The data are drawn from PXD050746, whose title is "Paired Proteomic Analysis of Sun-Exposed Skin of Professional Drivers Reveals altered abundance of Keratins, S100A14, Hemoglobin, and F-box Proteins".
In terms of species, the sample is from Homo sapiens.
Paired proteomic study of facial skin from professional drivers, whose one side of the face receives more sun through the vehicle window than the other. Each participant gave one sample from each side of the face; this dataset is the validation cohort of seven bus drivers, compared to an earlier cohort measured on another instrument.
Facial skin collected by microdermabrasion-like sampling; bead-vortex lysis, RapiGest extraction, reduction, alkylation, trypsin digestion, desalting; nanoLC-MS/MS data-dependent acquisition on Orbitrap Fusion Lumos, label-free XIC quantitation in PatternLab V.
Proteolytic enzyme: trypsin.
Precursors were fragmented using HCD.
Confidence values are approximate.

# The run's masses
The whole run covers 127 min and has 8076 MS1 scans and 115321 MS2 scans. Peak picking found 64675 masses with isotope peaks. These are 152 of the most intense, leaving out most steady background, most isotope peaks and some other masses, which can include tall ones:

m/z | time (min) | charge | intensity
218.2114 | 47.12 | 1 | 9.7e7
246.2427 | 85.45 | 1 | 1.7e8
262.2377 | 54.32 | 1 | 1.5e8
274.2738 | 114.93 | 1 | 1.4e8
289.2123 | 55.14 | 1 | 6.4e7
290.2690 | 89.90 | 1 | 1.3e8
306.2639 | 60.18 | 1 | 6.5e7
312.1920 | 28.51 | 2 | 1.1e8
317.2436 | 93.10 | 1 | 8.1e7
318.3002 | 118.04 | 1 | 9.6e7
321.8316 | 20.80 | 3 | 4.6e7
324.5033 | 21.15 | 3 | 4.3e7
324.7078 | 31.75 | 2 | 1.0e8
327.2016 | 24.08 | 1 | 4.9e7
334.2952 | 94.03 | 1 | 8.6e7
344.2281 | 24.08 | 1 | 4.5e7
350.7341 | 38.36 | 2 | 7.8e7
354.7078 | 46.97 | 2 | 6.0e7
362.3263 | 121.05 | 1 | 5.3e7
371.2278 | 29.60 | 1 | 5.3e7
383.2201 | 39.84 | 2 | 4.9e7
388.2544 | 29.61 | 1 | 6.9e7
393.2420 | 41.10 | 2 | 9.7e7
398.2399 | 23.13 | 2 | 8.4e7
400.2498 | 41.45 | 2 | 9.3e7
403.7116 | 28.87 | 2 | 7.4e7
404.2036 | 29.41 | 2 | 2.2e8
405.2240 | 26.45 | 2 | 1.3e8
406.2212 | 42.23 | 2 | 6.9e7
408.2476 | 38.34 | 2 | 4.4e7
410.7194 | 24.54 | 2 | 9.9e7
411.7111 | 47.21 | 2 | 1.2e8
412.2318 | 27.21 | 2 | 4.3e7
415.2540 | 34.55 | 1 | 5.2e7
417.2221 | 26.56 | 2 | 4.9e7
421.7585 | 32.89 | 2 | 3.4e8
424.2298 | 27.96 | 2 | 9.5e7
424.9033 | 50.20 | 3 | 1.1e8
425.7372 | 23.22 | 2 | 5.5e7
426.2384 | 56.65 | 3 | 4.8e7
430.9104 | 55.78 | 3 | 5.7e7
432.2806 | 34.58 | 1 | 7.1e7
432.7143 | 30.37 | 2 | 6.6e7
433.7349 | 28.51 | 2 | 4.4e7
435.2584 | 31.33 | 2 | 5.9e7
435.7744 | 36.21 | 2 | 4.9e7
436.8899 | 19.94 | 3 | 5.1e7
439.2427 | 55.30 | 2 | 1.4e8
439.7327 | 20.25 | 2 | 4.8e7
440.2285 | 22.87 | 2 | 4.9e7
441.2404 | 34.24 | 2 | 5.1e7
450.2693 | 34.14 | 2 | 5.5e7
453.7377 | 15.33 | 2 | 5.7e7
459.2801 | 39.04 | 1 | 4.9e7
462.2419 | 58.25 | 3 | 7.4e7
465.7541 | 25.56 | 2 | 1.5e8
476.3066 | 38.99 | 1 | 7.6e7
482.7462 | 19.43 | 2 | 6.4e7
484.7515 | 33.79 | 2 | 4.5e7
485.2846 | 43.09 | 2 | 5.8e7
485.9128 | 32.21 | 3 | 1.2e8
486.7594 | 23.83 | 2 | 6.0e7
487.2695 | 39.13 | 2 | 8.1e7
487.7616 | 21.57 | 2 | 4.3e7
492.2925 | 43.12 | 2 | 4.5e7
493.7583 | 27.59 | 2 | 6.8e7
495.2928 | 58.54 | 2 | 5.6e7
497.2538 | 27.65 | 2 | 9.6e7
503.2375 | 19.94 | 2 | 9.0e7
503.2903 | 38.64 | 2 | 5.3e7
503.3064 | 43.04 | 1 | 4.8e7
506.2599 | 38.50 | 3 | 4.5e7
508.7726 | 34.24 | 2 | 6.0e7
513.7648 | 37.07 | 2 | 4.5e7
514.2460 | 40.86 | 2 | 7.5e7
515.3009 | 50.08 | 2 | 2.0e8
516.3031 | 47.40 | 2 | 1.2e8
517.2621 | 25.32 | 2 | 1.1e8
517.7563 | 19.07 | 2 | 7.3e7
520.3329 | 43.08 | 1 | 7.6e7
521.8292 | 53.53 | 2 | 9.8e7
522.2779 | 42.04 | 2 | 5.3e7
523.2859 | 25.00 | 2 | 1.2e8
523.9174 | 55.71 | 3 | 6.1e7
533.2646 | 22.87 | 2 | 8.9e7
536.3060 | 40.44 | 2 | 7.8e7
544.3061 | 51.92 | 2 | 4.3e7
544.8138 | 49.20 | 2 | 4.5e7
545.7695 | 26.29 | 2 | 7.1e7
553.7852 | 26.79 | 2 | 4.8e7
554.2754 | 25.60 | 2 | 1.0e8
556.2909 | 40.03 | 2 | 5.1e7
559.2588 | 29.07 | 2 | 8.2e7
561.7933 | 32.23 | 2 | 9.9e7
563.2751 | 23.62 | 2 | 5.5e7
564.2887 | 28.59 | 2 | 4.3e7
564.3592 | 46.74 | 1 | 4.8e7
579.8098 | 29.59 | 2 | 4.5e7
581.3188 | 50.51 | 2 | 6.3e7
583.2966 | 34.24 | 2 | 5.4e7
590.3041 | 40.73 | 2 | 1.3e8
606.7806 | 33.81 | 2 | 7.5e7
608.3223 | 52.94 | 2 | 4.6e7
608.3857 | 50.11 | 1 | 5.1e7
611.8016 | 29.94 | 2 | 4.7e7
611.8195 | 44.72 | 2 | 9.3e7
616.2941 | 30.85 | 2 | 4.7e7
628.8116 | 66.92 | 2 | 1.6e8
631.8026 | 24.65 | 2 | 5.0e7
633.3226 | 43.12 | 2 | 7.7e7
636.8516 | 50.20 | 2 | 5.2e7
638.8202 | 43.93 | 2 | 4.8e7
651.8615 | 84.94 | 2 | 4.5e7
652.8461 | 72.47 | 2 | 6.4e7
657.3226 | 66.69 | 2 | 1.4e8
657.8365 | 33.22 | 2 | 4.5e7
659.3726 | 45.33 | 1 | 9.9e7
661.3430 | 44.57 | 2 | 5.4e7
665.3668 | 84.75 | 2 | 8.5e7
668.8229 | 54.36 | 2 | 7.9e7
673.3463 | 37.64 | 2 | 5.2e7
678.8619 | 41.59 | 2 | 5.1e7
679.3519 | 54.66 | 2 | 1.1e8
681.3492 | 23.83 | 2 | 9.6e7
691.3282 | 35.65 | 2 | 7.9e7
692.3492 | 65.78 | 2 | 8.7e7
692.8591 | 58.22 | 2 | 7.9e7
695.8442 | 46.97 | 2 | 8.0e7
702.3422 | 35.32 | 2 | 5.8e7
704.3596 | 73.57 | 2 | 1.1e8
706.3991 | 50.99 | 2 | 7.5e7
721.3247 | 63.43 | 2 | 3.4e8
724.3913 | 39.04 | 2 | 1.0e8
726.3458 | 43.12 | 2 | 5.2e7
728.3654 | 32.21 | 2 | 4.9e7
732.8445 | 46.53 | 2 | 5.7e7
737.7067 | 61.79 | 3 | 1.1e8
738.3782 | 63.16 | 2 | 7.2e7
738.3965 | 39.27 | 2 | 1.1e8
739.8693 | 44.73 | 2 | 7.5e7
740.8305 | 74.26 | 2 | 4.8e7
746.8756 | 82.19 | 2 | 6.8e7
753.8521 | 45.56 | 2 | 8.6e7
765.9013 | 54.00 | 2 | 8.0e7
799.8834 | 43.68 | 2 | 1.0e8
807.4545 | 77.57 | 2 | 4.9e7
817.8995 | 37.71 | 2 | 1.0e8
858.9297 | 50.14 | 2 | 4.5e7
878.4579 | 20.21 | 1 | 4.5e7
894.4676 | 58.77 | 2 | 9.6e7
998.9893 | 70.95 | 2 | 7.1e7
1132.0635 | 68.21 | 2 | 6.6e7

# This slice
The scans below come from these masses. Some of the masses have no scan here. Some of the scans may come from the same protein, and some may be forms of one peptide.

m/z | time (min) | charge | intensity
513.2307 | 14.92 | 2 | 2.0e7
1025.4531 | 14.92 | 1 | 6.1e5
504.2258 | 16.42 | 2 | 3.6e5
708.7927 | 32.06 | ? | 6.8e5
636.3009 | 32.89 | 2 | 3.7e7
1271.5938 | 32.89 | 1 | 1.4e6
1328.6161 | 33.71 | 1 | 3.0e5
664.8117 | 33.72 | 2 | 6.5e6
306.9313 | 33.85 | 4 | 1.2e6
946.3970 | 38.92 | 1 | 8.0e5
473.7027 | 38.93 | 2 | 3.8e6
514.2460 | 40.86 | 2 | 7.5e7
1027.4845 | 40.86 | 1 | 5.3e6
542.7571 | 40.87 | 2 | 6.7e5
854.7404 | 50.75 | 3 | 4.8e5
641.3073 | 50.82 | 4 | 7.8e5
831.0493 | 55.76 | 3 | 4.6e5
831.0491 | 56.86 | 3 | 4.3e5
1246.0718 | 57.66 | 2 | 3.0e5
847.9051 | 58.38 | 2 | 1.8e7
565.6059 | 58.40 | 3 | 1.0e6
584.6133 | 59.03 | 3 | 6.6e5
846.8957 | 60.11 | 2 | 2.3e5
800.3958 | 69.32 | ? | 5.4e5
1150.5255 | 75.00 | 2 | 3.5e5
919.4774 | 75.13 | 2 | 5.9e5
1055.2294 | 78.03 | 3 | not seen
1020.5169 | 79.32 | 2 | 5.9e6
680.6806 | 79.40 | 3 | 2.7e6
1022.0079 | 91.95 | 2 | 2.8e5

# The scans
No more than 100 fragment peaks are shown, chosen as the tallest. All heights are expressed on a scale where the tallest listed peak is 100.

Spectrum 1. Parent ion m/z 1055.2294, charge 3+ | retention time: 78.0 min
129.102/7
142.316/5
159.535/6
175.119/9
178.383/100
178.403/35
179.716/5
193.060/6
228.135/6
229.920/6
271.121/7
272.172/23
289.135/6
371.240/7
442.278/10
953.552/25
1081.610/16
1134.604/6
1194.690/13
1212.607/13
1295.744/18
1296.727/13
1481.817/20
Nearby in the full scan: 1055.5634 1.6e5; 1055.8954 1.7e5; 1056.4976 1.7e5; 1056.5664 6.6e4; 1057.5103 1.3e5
Explained peaks:
175.119 y1
272.172 y2
371.240 y3
442.278 y4
953.552 y9
1081.610 y10
1194.690 y11
1295.744 y12
1481.817 y13
289.135 b2
271.121 b2-H2O
228.135 internal IN
Matches:
1. C[+57.0215]KPITGTINDLNQQVWTLQGQNLVAVPR, probability 0.90

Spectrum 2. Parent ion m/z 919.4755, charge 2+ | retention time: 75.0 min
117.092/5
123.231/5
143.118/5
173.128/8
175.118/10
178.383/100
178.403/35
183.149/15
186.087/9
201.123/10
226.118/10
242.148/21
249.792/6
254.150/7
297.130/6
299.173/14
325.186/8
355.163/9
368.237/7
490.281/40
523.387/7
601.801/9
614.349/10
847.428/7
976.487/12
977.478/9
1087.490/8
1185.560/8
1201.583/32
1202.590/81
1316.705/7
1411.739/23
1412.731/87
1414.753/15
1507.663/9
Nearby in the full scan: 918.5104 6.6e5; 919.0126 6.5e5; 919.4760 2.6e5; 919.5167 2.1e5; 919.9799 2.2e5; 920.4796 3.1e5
Explained peaks:
175.118 y1
490.281 y4
847.428 y7
976.487 y8
1201.583 y10
1411.739 y12
242.148 b3
299.173 b4
1087.490 y9-NH3
355.163 internal PQE
Matches:
1. AGLGQPLPQEELDAMIR, probability 0.99

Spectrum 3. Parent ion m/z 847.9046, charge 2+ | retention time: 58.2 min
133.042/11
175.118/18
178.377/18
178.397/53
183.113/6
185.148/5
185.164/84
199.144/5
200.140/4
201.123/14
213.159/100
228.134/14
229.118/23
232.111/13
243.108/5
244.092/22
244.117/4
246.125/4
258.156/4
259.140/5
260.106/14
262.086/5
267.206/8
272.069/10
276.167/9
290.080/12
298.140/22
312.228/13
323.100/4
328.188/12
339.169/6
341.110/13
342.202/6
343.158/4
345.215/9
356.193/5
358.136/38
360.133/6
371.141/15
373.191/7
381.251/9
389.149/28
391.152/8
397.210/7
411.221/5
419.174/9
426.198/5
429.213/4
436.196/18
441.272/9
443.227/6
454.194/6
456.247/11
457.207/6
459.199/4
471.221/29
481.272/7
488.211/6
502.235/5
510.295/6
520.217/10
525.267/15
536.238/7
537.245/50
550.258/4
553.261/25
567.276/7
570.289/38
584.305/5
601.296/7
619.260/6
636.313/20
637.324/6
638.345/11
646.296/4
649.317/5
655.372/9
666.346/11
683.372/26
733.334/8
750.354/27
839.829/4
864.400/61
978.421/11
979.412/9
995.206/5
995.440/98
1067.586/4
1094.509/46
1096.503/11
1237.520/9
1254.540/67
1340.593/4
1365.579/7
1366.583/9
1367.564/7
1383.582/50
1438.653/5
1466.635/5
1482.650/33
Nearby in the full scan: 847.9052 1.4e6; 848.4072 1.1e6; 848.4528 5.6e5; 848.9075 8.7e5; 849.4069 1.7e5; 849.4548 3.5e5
Explained peaks:
175.118 y1
276.167 y2
436.196 y3
537.245 y4
636.313 y5
750.354 y6
864.400 y7
995.440 y8
1094.509 y9
1254.540 y10
1383.582 y11
1482.650 y12
213.159 b2
312.228 b3
441.272 b4
601.296 b5
258.156 y2-H2O
259.140 y2-NH3
419.174 y3-NH3
520.217 y4-NH3
733.334 y6-NH3
978.421 y8-NH3
1237.520 y10-NH3
619.260 y10-NH3^2
1365.579 y11-H2O
185.164 a2
183.113 internal VT-H2O
199.144 internal VV
201.123 internal VT
229.118 internal VE
232.111 internal C[+57.0215]V-CO
260.106 internal C[+57.0215]V
262.086 internal TC[+57.0215]
272.069 internal EC[+57.0215]-H2O
290.080 internal EC[+57.0215]
328.188 internal VVE
360.133 internal MNN
371.141 internal VEC[+57.0215]-H2O
389.149 internal VEC[+57.0215]
459.199 internal VMNN
133.042 Imm-C(cam)
1366.583 y11-H2O iso1
Matches:
1. LVVEC[+57.0215]VMNNVTC[+57.0215]TR, probability 0.99

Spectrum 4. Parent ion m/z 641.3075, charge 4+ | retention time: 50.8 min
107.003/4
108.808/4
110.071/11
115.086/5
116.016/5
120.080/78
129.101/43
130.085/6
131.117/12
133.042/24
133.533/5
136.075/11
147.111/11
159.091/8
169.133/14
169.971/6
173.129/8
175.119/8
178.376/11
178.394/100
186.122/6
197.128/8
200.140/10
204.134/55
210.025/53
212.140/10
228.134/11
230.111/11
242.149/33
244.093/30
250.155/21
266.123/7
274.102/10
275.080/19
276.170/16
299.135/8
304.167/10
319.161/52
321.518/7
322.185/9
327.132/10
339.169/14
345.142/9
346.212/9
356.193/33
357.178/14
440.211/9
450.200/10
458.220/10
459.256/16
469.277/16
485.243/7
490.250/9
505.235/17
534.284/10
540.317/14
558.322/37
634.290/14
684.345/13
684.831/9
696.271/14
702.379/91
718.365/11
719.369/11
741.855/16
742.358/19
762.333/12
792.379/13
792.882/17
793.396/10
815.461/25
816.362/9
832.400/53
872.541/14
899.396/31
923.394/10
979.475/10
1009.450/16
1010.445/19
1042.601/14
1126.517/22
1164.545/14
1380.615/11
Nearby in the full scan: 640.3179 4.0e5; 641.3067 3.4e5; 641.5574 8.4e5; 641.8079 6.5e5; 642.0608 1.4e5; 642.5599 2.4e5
Explained peaks:
147.111 y1
204.134 y2
319.161 y3
505.235 y4
634.290 y5
762.333 y6
899.396 y7
450.200 y7^2
1126.517 y9
684.345 y12^2
741.855 y13^2
792.379 y14^2
459.256 b4
558.322 b5
718.365 b6
832.400 b7
979.475 b8
129.101 y1-H2O
130.085 y1-NH3
186.122 y2-H2O
1009.450 y8-H2O
1010.445 y8-NH3
212.140 b2-H2O
540.317 b5-H2O
242.149 internal GAL
244.093 internal DGA
274.102 internal TDG
345.142 internal TDGA
357.178 internal DGAL
110.071 Imm-H
120.080 Imm-F
133.042 Imm-C(cam)
159.091 Imm-W
742.358 y13^2 iso1
792.882 y14^2 iso1
Matches:
1. KTQTVC[+57.0215]NFTDGALVQHQEWDGK, probability 0.99

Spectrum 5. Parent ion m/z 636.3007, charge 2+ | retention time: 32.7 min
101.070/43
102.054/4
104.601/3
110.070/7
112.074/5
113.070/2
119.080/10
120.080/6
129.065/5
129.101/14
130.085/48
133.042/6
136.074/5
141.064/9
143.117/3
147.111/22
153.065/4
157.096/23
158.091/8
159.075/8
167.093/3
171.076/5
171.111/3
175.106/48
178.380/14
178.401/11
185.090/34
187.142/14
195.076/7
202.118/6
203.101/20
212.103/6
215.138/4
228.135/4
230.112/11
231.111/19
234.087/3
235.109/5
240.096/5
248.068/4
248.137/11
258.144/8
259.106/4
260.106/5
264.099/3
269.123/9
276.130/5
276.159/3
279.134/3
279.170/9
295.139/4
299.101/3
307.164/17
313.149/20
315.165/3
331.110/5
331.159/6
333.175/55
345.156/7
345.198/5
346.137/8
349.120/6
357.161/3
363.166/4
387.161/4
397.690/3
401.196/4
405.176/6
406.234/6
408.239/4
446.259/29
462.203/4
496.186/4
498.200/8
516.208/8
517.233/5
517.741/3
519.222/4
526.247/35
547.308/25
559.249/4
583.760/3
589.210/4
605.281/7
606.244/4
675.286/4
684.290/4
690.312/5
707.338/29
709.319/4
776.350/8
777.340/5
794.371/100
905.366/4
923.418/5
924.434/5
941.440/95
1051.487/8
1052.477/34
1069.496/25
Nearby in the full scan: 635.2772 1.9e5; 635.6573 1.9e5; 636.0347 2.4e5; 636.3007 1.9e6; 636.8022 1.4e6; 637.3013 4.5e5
Explained peaks:
147.111 y1
276.159 y2
333.175 y3
446.259 y4
547.308 y5
707.338 y6
794.371 y7
397.690 y7^2
941.440 y8
1069.496 y9
203.101 b2
331.159 b3
129.101 y1-H2O
130.085 y1-NH3
258.144 y2-H2O
315.165 y3-H2O
690.312 y6-NH3
776.350 y7-H2O
777.340 y7-NH3
923.418 y8-H2O
1051.487 y9-H2O
1052.477 y9-NH3
526.247 y9-H2O^2
185.090 b2-H2O
313.149 b3-H2O
175.106 a2
143.117 internal LG-CO
171.111 internal LG
187.142 internal TL-CO
202.118 internal TQ-CO
212.103 internal TQ-H2O
215.138 internal TL
230.112 internal TQ
235.109 internal FS
248.068 internal SC[+57.0215]
345.156 internal QFS-H2O
349.120 internal SC[+57.0215]T
363.166 internal QFS
462.203 internal SC[+57.0215]TL
496.186 internal FSC[+57.0215]T
101.070 Imm-Q
102.054 Imm-E
120.080 Imm-F
133.042 Imm-C(cam)
Matches:
1. TTQFSC[+57.0215]TLGEK, probability 0.99

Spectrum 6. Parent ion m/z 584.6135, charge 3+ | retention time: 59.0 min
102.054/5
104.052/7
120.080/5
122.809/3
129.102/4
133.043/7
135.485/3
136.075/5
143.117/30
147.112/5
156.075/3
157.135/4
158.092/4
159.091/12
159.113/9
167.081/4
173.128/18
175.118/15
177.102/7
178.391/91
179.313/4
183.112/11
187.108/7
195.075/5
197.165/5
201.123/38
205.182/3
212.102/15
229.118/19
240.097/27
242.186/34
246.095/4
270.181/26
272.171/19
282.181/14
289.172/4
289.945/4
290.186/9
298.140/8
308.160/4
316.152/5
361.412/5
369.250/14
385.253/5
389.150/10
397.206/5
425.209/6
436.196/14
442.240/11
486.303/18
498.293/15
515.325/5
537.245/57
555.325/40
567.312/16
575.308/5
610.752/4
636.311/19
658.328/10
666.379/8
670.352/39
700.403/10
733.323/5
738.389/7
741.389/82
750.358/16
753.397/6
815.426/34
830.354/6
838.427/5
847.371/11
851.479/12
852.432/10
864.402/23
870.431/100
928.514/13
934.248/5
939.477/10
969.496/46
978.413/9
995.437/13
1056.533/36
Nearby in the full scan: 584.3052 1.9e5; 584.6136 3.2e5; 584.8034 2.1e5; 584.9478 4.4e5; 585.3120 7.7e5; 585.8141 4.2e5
Compared with scan 3, this peptide measures about 57.02 Da heavier. Recurring here: that scan's y1, y3, y4, y5, y6, y7 and y8. Moved by the same mass: scan 3's b2 to 270.181, b3 to 369.250, b4 to 498.293, b5 to 658.328.
Explained peaks:
175.118 y1
436.196 y3
537.245 y4
636.311 y5
750.358 y6
864.402 y7
995.437 y8
270.181 b2
369.250 b3
498.293 b4
658.328 b5
158.092 y1-NH3
733.323 y6-NH3
847.371 y7-NH3
978.413 y8-NH3
870.431 b7-H2O
143.117 a1
242.186 a2
389.150 internal VEC[+57.0215]
102.054 Imm-E
104.052 Imm-M
133.043 Imm-C(cam)
Matches:
1. [+57.0215]-LVVEC[+57.0215]VMNNVTC[+57.0215]TR, probability 0.70

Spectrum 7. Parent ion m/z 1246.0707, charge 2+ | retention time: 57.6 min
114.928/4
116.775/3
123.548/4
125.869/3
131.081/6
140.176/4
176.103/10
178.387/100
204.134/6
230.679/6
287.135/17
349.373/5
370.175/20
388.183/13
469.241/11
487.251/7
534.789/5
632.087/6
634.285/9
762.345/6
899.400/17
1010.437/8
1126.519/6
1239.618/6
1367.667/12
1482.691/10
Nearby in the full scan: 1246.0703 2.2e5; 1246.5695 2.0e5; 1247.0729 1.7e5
Relative to scan 4, this peptide measures about 71.07 Da lighter. Recurring here: scan 4's y2, y5, y6, y7 and y9. Shifted by that mass: scan 4's b4 to 388.183 (b3 here), b5 to 487.251 (b4 here).
Explained peaks:
204.134 y2
634.285 y5
762.345 y6
899.400 y7
1126.519 y9
1239.618 y10
1367.667 y12
1482.691 y13
287.135 b2
388.183 b3
487.251 b4
1010.437 y8-NH3
370.175 b3-H2O
469.241 b4-H2O
131.081 a1
Matches:
1. [+57.0215]-TQTVC[+57.0215]NFTDGALVQHQEWDGK, probability 0.75

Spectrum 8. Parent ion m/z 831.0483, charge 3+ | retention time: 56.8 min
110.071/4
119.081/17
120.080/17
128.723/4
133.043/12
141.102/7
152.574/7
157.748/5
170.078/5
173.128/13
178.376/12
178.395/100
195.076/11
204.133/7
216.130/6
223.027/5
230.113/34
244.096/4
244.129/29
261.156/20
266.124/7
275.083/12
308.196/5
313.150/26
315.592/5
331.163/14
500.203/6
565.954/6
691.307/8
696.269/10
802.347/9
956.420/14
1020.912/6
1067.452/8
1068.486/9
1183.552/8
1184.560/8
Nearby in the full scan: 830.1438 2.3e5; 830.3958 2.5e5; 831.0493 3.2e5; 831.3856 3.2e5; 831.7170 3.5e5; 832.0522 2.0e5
Explained peaks:
204.133 y1
261.156 y2
691.307 y5
956.420 y7
1183.552 y9
230.113 b2
331.163 b3
1067.452 b9
244.129 y2-NH3
802.347 y6-NH3
313.150 b3-H2O
266.124 internal QH
275.083 internal C[+57.0215]N
110.071 Imm-H
120.080 Imm-F
133.043 Imm-C(cam)
1184.560 y9 iso1
Matches:
1. TQTVC[+57.0215]NFTDGALVQHQEWDGK[+57.0215], probability 0.20
2. TQTVC[+57.0215]NFTDGALVQHQE[+57.0215]WDGK, probability 0.05
3. TQTVC[+57.0215]NFTDGALVQHQEWD[+57.0215]GK, probability 0.05
These differ only in where the modification sits.

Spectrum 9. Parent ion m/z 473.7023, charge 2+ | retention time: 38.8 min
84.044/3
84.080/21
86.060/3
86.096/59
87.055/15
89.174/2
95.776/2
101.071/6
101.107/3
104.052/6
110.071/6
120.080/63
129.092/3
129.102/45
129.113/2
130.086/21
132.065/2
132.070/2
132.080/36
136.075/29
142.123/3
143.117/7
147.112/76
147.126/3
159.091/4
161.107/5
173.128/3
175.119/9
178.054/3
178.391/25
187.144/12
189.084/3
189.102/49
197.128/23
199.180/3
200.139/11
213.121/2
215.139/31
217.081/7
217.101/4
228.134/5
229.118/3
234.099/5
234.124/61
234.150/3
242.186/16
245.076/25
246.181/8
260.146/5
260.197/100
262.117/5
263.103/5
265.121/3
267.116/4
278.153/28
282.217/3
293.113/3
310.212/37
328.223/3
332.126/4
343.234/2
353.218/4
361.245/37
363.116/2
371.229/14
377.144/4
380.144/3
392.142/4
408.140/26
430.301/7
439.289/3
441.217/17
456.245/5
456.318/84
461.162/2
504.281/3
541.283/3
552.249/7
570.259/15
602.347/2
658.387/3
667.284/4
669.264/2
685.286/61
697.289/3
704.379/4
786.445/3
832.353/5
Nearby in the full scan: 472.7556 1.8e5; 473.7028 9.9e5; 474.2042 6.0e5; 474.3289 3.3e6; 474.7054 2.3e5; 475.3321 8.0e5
Explained peaks:
147.112 y1
278.153 y2
441.217 y3
570.259 y4
685.286 y5
832.353 y6
262.117 b2
377.144 b3
129.102 y1-H2O
130.086 y1-NH3
552.249 y4-H2O
87.055 a1
234.124 a2
408.140 internal DEY
84.044 Imm-E-H2O
84.080 Imm-K-NH3
101.107 Imm-K
104.052 Imm-M
120.080 Imm-F
136.075 Imm-Y
Matches:
1. [+57.0215]-GFDEYMK, probability 0.85

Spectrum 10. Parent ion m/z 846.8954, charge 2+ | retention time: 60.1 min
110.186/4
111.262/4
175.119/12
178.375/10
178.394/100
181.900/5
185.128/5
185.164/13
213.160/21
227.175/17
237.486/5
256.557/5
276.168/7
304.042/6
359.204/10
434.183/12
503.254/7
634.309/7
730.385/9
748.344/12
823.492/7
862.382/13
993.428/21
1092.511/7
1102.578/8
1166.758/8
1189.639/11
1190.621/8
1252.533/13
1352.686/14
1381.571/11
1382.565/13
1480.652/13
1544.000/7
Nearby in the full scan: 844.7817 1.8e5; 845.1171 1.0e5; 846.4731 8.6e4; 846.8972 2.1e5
Relative to scan 3, this peptide measures about 2.02 Da lighter. Shared peaks include that scan's b2, y1 and y2. Moved by the same mass: that scan's y8 to 993.428, y9 to 1092.511, y10 to 1252.533, y11 to 1381.571, y12 to 1480.652.
Explained peaks:
175.119 y1
276.168 y2
993.428 y8
1092.511 y9
1252.533 y10
1381.571 y11
1480.652 y12
213.160 b2
185.164 a2
1382.565 y11 iso1
Matches:
1. LVVEC[+57.0215]VM[+15.9949]NNVT[-18.0106]C[+57.0215]TR, probability 0.75
2. LVVEC[+57.0215]VM[+15.9949]NNVTC[+57.0215]T[-18.0106]R, probability 0.10
These differ only in where the modification sits.

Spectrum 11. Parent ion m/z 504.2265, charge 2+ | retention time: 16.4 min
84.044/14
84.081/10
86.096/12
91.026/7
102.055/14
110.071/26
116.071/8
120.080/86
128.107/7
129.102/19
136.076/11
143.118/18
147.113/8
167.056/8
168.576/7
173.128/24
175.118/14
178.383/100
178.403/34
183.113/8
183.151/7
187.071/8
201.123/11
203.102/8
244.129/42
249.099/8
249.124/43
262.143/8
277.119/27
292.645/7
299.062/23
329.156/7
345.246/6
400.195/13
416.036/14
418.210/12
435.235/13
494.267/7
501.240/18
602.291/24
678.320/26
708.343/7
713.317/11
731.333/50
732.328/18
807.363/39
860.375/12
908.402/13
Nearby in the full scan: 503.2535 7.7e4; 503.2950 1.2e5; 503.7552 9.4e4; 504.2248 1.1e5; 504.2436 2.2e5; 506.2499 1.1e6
Explained peaks:
175.118 y1
329.156 y3
400.195 y4
501.240 y5
602.291 y6
731.333 y7
860.375 y8
277.119 b2
292.645 y6-H2O^2
713.317 y7-H2O
249.124 a2
84.044 Imm-E-H2O
102.055 Imm-E
120.080 Imm-F
Matches:
1. FEETTAD[-18.0106]GR, probability 0.85

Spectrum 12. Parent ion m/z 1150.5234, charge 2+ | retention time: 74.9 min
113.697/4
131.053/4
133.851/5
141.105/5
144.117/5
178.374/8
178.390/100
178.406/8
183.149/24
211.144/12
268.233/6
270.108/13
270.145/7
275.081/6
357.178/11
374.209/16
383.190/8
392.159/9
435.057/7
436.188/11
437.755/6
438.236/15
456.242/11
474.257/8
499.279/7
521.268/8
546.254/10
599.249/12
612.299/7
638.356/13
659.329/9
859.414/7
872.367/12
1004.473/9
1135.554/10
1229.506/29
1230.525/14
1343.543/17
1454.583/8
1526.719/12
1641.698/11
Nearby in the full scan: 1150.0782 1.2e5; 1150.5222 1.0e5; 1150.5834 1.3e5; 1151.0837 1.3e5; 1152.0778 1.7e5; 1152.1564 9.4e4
Explained peaks:
436.188 y3
599.249 y4
872.367 y6
1229.506 y9
1343.543 y10
1641.698 y13
270.108 b3
383.190 b4
546.254 b5
659.329 b6
1454.583 y11-NH3
374.209 internal PIY
Matches:
1. GDPIYLGIQNPEMC[+57.0215]LYC[+57.0215]EK, probability 0.99

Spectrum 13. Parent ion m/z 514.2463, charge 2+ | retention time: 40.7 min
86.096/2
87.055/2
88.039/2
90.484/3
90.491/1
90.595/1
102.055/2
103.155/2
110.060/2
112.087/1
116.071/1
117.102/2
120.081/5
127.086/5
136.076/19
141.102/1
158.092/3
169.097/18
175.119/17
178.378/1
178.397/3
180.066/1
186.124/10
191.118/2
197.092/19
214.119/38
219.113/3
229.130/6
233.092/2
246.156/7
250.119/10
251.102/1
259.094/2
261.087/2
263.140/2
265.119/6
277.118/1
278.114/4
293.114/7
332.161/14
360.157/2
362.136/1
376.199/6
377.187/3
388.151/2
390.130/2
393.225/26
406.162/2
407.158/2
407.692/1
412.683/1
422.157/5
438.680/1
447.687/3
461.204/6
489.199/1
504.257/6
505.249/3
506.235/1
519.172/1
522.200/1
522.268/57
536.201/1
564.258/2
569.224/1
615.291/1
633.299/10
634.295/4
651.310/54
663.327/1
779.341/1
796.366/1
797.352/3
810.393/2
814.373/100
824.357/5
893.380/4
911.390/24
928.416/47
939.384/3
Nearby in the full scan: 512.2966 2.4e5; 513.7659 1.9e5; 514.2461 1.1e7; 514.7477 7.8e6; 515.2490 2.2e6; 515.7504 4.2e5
Explained peaks:
175.119 y1
246.156 y2
393.225 y3
522.268 y4
651.310 y5
814.373 y6
407.692 y6^2
928.416 y7
214.119 b2
158.092 y1-NH3
229.130 y2-NH3
376.199 y3-NH3
504.257 y4-H2O
633.299 y5-H2O
796.366 y6-H2O
797.352 y6-NH3
911.390 y7-NH3
197.092 b2-NH3
360.157 b3-NH3
489.199 b4-NH3
186.124 a2
191.118 internal FA-CO
219.113 internal FA
250.119 internal NY-CO
259.094 internal EE
265.119 internal YE-CO
277.118 internal EF
278.114 internal NY
293.114 internal YE
388.151 internal EEF-H2O
406.162 internal EEF
407.158 internal NYE
422.157 internal YEE
536.201 internal NYEE
569.224 internal YEEF
87.055 Imm-N
102.055 Imm-E
112.087 Imm-R-NH3
120.081 Imm-F
136.076 Imm-Y
Matches:
1. VNYEEFAR, probability 0.99

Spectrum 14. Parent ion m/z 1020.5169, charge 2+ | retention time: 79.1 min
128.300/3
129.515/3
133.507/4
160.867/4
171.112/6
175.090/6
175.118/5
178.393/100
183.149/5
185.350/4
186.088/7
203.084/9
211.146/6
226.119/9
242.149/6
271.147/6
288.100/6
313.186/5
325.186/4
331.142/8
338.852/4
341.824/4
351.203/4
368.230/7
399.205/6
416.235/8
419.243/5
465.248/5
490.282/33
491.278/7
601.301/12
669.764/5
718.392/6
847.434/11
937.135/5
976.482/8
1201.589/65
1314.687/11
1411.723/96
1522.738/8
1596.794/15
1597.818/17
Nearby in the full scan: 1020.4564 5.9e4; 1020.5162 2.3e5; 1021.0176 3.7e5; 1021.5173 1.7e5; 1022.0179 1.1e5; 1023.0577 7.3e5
Against scan 2, the neutral mass is about 202.08 Da heavier. Recurring here: scan 2's y1, y4, y7, y8, y10 and y12.
Explained peaks:
175.118 y1
419.243 y3
490.282 y4
718.392 y6
847.434 y7
976.482 y8
1201.589 y10
601.301 y10^2
1314.687 y11
1411.723 y12
1596.794 y14
203.084 b2
331.142 b4
1522.738 y13-NH3
175.090 a2
171.112 internal GL
183.149 internal PL-CO
186.088 internal GQ
211.146 internal PL
226.119 internal QP
242.149 internal AGL
Matches:
1. AMAGLGQPLPQEELDAMIR, probability 0.99

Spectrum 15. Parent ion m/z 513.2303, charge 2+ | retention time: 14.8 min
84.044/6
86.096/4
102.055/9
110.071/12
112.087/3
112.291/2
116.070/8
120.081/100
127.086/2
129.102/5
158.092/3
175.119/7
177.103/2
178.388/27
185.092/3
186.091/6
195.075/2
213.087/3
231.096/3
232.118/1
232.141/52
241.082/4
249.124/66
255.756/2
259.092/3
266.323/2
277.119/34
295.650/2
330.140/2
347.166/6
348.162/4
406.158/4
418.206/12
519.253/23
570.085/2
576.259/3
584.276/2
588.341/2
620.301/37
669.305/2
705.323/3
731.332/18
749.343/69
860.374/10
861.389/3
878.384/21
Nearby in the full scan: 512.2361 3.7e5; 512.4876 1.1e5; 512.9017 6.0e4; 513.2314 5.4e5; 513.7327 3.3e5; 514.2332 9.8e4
Against scan 11, this peptide measures about 18.01 Da heavier. Recurring here: scan 11's b2 and y1. Moved by the same mass: scan 11's y3 to 347.166, y4 to 418.206, y5 to 519.253, y6 to 620.301, y7 to 749.343.
Explained peaks:
175.119 y1
232.141 y2
347.166 y3
418.206 y4
519.253 y5
620.301 y6
749.343 y7
878.384 y8
277.119 b2
406.158 b3
158.092 y1-NH3
330.140 y3-NH3
731.332 y7-H2O
860.374 y8-H2O
249.124 a2
213.087 internal ET-H2O
231.096 internal ET
241.082 internal EE-H2O
259.092 internal EE
84.044 Imm-E-H2O
102.055 Imm-E
112.087 Imm-R-NH3
120.081 Imm-F
Matches:
1. FEETTADGR, probability 0.99

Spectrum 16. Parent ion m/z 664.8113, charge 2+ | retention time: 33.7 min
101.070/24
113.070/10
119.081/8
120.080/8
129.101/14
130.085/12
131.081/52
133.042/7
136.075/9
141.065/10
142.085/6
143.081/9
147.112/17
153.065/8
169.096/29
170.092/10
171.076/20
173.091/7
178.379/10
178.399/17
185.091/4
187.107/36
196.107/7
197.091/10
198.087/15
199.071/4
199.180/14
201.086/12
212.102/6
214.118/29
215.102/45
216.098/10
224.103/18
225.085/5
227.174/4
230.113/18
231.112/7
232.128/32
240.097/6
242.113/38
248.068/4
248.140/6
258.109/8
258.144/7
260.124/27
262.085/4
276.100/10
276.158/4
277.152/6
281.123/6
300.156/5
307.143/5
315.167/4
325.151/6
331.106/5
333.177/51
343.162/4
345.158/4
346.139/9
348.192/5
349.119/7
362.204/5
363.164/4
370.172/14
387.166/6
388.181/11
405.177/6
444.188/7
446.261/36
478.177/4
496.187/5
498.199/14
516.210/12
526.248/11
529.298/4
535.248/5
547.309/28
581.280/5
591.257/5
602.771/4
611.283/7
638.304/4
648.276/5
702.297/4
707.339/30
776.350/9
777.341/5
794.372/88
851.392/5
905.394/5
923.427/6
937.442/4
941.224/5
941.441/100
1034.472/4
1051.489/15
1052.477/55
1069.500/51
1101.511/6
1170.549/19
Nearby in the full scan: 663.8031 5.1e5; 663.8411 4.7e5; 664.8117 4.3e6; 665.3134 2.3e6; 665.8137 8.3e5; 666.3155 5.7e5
Against scan 5, this peptide measures about 57.02 Da heavier. Shared peaks include scan 5's y2, y3, y4, y5, y6, y7, y8 and y9. Moved by the same mass: that scan's b2 to 260.124, b3 to 388.181.
Explained peaks:
147.112 y1
276.158 y2
333.177 y3
446.261 y4
547.309 y5
707.339 y6
794.372 y7
941.441 y8
1069.500 y9
1170.549 y10
260.124 b2
388.181 b3
535.248 b4
129.101 y1-H2O
130.085 y1-NH3
258.144 y2-H2O
315.167 y3-H2O
529.298 y5-H2O
777.341 y7-NH3
923.427 y8-H2O
1051.489 y9-H2O
1052.477 y9-NH3
526.248 y9-H2O^2
242.113 b2-H2O
370.172 b3-H2O
131.081 a1
232.128 a2
212.102 internal TQ-H2O
230.113 internal TQ
248.068 internal SC[+57.0215]
262.085 internal C[+57.0215]T
300.156 internal LGE
331.106 internal SC[+57.0215]T-H2O
345.158 internal QFS-H2O
349.119 internal SC[+57.0215]T
363.164 internal QFS
496.187 internal FSC[+57.0215]T
101.070 Imm-Q
120.080 Imm-F
133.042 Imm-C(cam)
Matches:
1. [+57.0215]-TTQFSC[+57.0215]TLGEK, probability 0.85

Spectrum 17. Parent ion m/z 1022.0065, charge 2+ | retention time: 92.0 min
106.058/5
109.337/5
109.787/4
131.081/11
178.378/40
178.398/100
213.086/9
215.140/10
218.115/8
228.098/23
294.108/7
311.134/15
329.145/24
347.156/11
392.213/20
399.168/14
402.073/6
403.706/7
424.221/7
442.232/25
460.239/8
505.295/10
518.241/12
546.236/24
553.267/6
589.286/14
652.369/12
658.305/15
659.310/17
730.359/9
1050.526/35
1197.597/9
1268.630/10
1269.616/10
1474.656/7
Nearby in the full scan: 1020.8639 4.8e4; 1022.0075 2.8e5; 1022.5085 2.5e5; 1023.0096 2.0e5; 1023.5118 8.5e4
Explained peaks:
392.213 y4
505.295 y5
652.369 y6
1050.526 y9
1197.597 y10
1268.630 y11
347.156 b3
460.239 b4
589.286 b5
228.098 b2-H2O
329.145 b3-H2O
442.232 b4-H2O
658.305 b6-H2O
131.081 a1
218.115 a2
213.086 internal PD
215.140 internal TL
399.168 internal PDW
546.236 internal FPDW
730.359 internal PDWFIA
Matches:
1. [+57.0215]-TSTLESVAFPDWFIASSK, probability 0.75

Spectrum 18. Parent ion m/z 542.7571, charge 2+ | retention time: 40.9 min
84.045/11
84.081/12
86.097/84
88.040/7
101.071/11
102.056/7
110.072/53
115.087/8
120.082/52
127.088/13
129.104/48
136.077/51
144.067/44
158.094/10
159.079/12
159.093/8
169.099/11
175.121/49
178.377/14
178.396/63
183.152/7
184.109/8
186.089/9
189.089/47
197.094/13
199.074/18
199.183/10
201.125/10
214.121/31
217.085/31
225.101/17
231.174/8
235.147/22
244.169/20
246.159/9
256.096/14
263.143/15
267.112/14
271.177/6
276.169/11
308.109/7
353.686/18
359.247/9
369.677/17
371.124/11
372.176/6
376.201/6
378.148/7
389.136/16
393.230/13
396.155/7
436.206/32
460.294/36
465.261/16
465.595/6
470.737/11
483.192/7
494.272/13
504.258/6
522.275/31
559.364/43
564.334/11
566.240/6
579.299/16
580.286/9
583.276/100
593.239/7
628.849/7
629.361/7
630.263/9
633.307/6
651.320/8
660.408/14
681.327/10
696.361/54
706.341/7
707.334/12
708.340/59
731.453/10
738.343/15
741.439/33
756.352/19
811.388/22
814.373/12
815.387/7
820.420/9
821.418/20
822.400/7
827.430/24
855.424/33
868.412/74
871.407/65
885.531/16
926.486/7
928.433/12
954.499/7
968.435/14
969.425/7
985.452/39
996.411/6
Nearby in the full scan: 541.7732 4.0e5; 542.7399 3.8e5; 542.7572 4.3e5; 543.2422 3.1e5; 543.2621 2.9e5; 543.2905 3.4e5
Compared with scan 13, this peptide measures about 57.02 Da heavier. Recurring here: that scan's b2, y1, y2, y3 and y4. Shifted by that mass, divided by the ion's charge: scan 13's y5 to 708.340, y6 to 871.407, y6^2 to 436.206, y7 to 985.452.
Explained peaks:
175.121 y1
246.159 y2
393.230 y3
522.275 y4
708.340 y5
871.407 y6
436.206 y6^2
985.452 y7
214.121 b2
158.094 y1-NH3
376.201 y3-NH3
504.258 y4-H2O
197.094 b2-NH3
84.045 Imm-E-H2O
102.056 Imm-E
120.082 Imm-F
136.077 Imm-Y
Matches:
1. VNYE[+57.0215]EFAR, probability 0.60
2. VNYEE[+57.0215]FAR, probability 0.10
These differ only in where the modification sits.

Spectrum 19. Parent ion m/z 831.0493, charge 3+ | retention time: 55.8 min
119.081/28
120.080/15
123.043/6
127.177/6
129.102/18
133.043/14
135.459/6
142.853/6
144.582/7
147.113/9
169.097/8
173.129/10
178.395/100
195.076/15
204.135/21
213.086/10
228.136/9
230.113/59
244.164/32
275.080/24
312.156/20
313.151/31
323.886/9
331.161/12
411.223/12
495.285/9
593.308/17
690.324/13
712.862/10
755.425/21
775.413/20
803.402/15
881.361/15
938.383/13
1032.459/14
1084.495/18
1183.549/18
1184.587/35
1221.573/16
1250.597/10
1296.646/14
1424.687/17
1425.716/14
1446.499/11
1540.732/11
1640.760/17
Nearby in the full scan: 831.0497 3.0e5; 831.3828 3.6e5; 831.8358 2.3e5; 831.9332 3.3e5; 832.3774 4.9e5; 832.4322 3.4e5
Explained peaks:
147.113 y1
204.135 y2
1084.495 y8
1183.549 y9
1296.646 y10
1424.687 y12
712.862 y12^2
1640.760 y14
230.113 b2
331.161 b3
129.102 y1-H2O
213.086 b2-NH3
313.151 b3-H2O
120.080 Imm-F
133.043 Imm-C(cam)
Matches:
1. TQTVC[+57.0215]NFTDGALVQH[+57.0215]QEWDGK, probability 0.25
2. TQTVC[+57.0215]NFTDGALVQHQE[+57.0215]WDGK, probability 0.05
3. TQTVC[+57.0215]NFTDGALVQHQEWD[+57.0215]GK, probability 0.05
These differ only in where the modification sits.

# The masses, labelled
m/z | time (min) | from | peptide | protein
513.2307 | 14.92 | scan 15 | FEETTADGR | FABP5
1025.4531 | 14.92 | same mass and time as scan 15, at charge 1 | FEETTADGR | FABP5
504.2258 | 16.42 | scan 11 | FEETTAD[-18.0106]GR | FABP5
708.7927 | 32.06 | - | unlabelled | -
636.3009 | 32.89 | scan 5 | TTQFSC[+57.0215]TLGEK | FABP5
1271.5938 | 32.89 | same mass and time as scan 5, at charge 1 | TTQFSC[+57.0215]TLGEK | FABP5
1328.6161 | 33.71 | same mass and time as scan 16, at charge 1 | [+57.0215]-TTQFSC[+57.0215]TLGEK | FABP5
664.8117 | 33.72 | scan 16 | [+57.0215]-TTQFSC[+57.0215]TLGEK | FABP5
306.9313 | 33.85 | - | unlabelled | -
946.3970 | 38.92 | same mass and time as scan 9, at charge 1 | [+57.0215]-GFDEYMK | FABP5
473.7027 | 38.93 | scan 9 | [+57.0215]-GFDEYMK | FABP5
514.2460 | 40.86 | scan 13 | VNYEEFAR | CALML5
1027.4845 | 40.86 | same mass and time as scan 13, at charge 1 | VNYEEFAR | CALML5
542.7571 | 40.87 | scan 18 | VNYE[+57.0215]EFAR (uncertain) | CALML5, if the peptide is right
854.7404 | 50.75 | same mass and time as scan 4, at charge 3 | KTQTVC[+57.0215]NFTDGALVQHQEWDGK | FABP5
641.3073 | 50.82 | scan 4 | KTQTVC[+57.0215]NFTDGALVQHQEWDGK | FABP5
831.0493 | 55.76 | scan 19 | TQTVC[+57.0215]NFTDGALVQH[+57.0215]QEWDGK (only a guess) | FABP5 (or a close relative), if the peptide is right
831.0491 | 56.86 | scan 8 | TQTVC[+57.0215]NFTDGALVQHQEWDGK[+57.0215] (only a guess) | FABP5 (or a close relative), if the peptide is right
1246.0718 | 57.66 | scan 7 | [+57.0215]-TQTVC[+57.0215]NFTDGALVQHQEWDGK (uncertain) | FABP5 (or a close relative), if the peptide is right
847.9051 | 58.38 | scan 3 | LVVEC[+57.0215]VMNNVTC[+57.0215]TR | FABP5
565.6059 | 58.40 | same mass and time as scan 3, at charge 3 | LVVEC[+57.0215]VMNNVTC[+57.0215]TR | FABP5
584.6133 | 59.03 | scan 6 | [+57.0215]-LVVEC[+57.0215]VMNNVTC[+57.0215]TR (uncertain) | FABP5, if the peptide is right
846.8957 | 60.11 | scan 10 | LVVEC[+57.0215]VM[+15.9949]NNVT[-18.0106]C[+57.0215]TR (site uncertain) | FABP5
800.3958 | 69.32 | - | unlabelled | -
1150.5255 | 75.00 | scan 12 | GDPIYLGIQNPEMC[+57.0215]LYC[+57.0215]EK | IL36G
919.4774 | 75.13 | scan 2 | AGLGQPLPQEELDAMIR | CALML5
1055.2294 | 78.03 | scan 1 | C[+57.0215]KPITGTINDLNQQVWTLQGQNLVAVPR | IL36G
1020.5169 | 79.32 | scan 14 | AMAGLGQPLPQEELDAMIR | CALML5
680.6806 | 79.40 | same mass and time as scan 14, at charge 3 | AMAGLGQPLPQEELDAMIR | CALML5
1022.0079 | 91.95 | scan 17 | [+57.0215]-TSTLESVAFPDWFIASSK (uncertain) | IL36G, if the peptide is right

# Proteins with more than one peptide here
- Scans 1 and 12: 2 peptides of Interleukin-36 gamma (IL36G, Q9NZH8). These scans cover residues 20-47 and 72-90 of its 169 residues. Scan 17 may belong here too.
- Scans 2, 13 and 14: 3 peptides of Calmodulin-like protein 5 (CALML5, Q9NZT1). These scans cover residues 106-124 and 134-141 of its 146 residues. Scan 18 may belong here too.
- Scans 3, 4, 5, 9, 10, 11, 15 and 16: 5 peptides of Fatty acid-binding protein 5 (FABP5, Q01469). These scans cover residues 18-24, 62-103 and 116-129 of its 135 residues. Scans 6, 7, 8 and 19 may belong here too.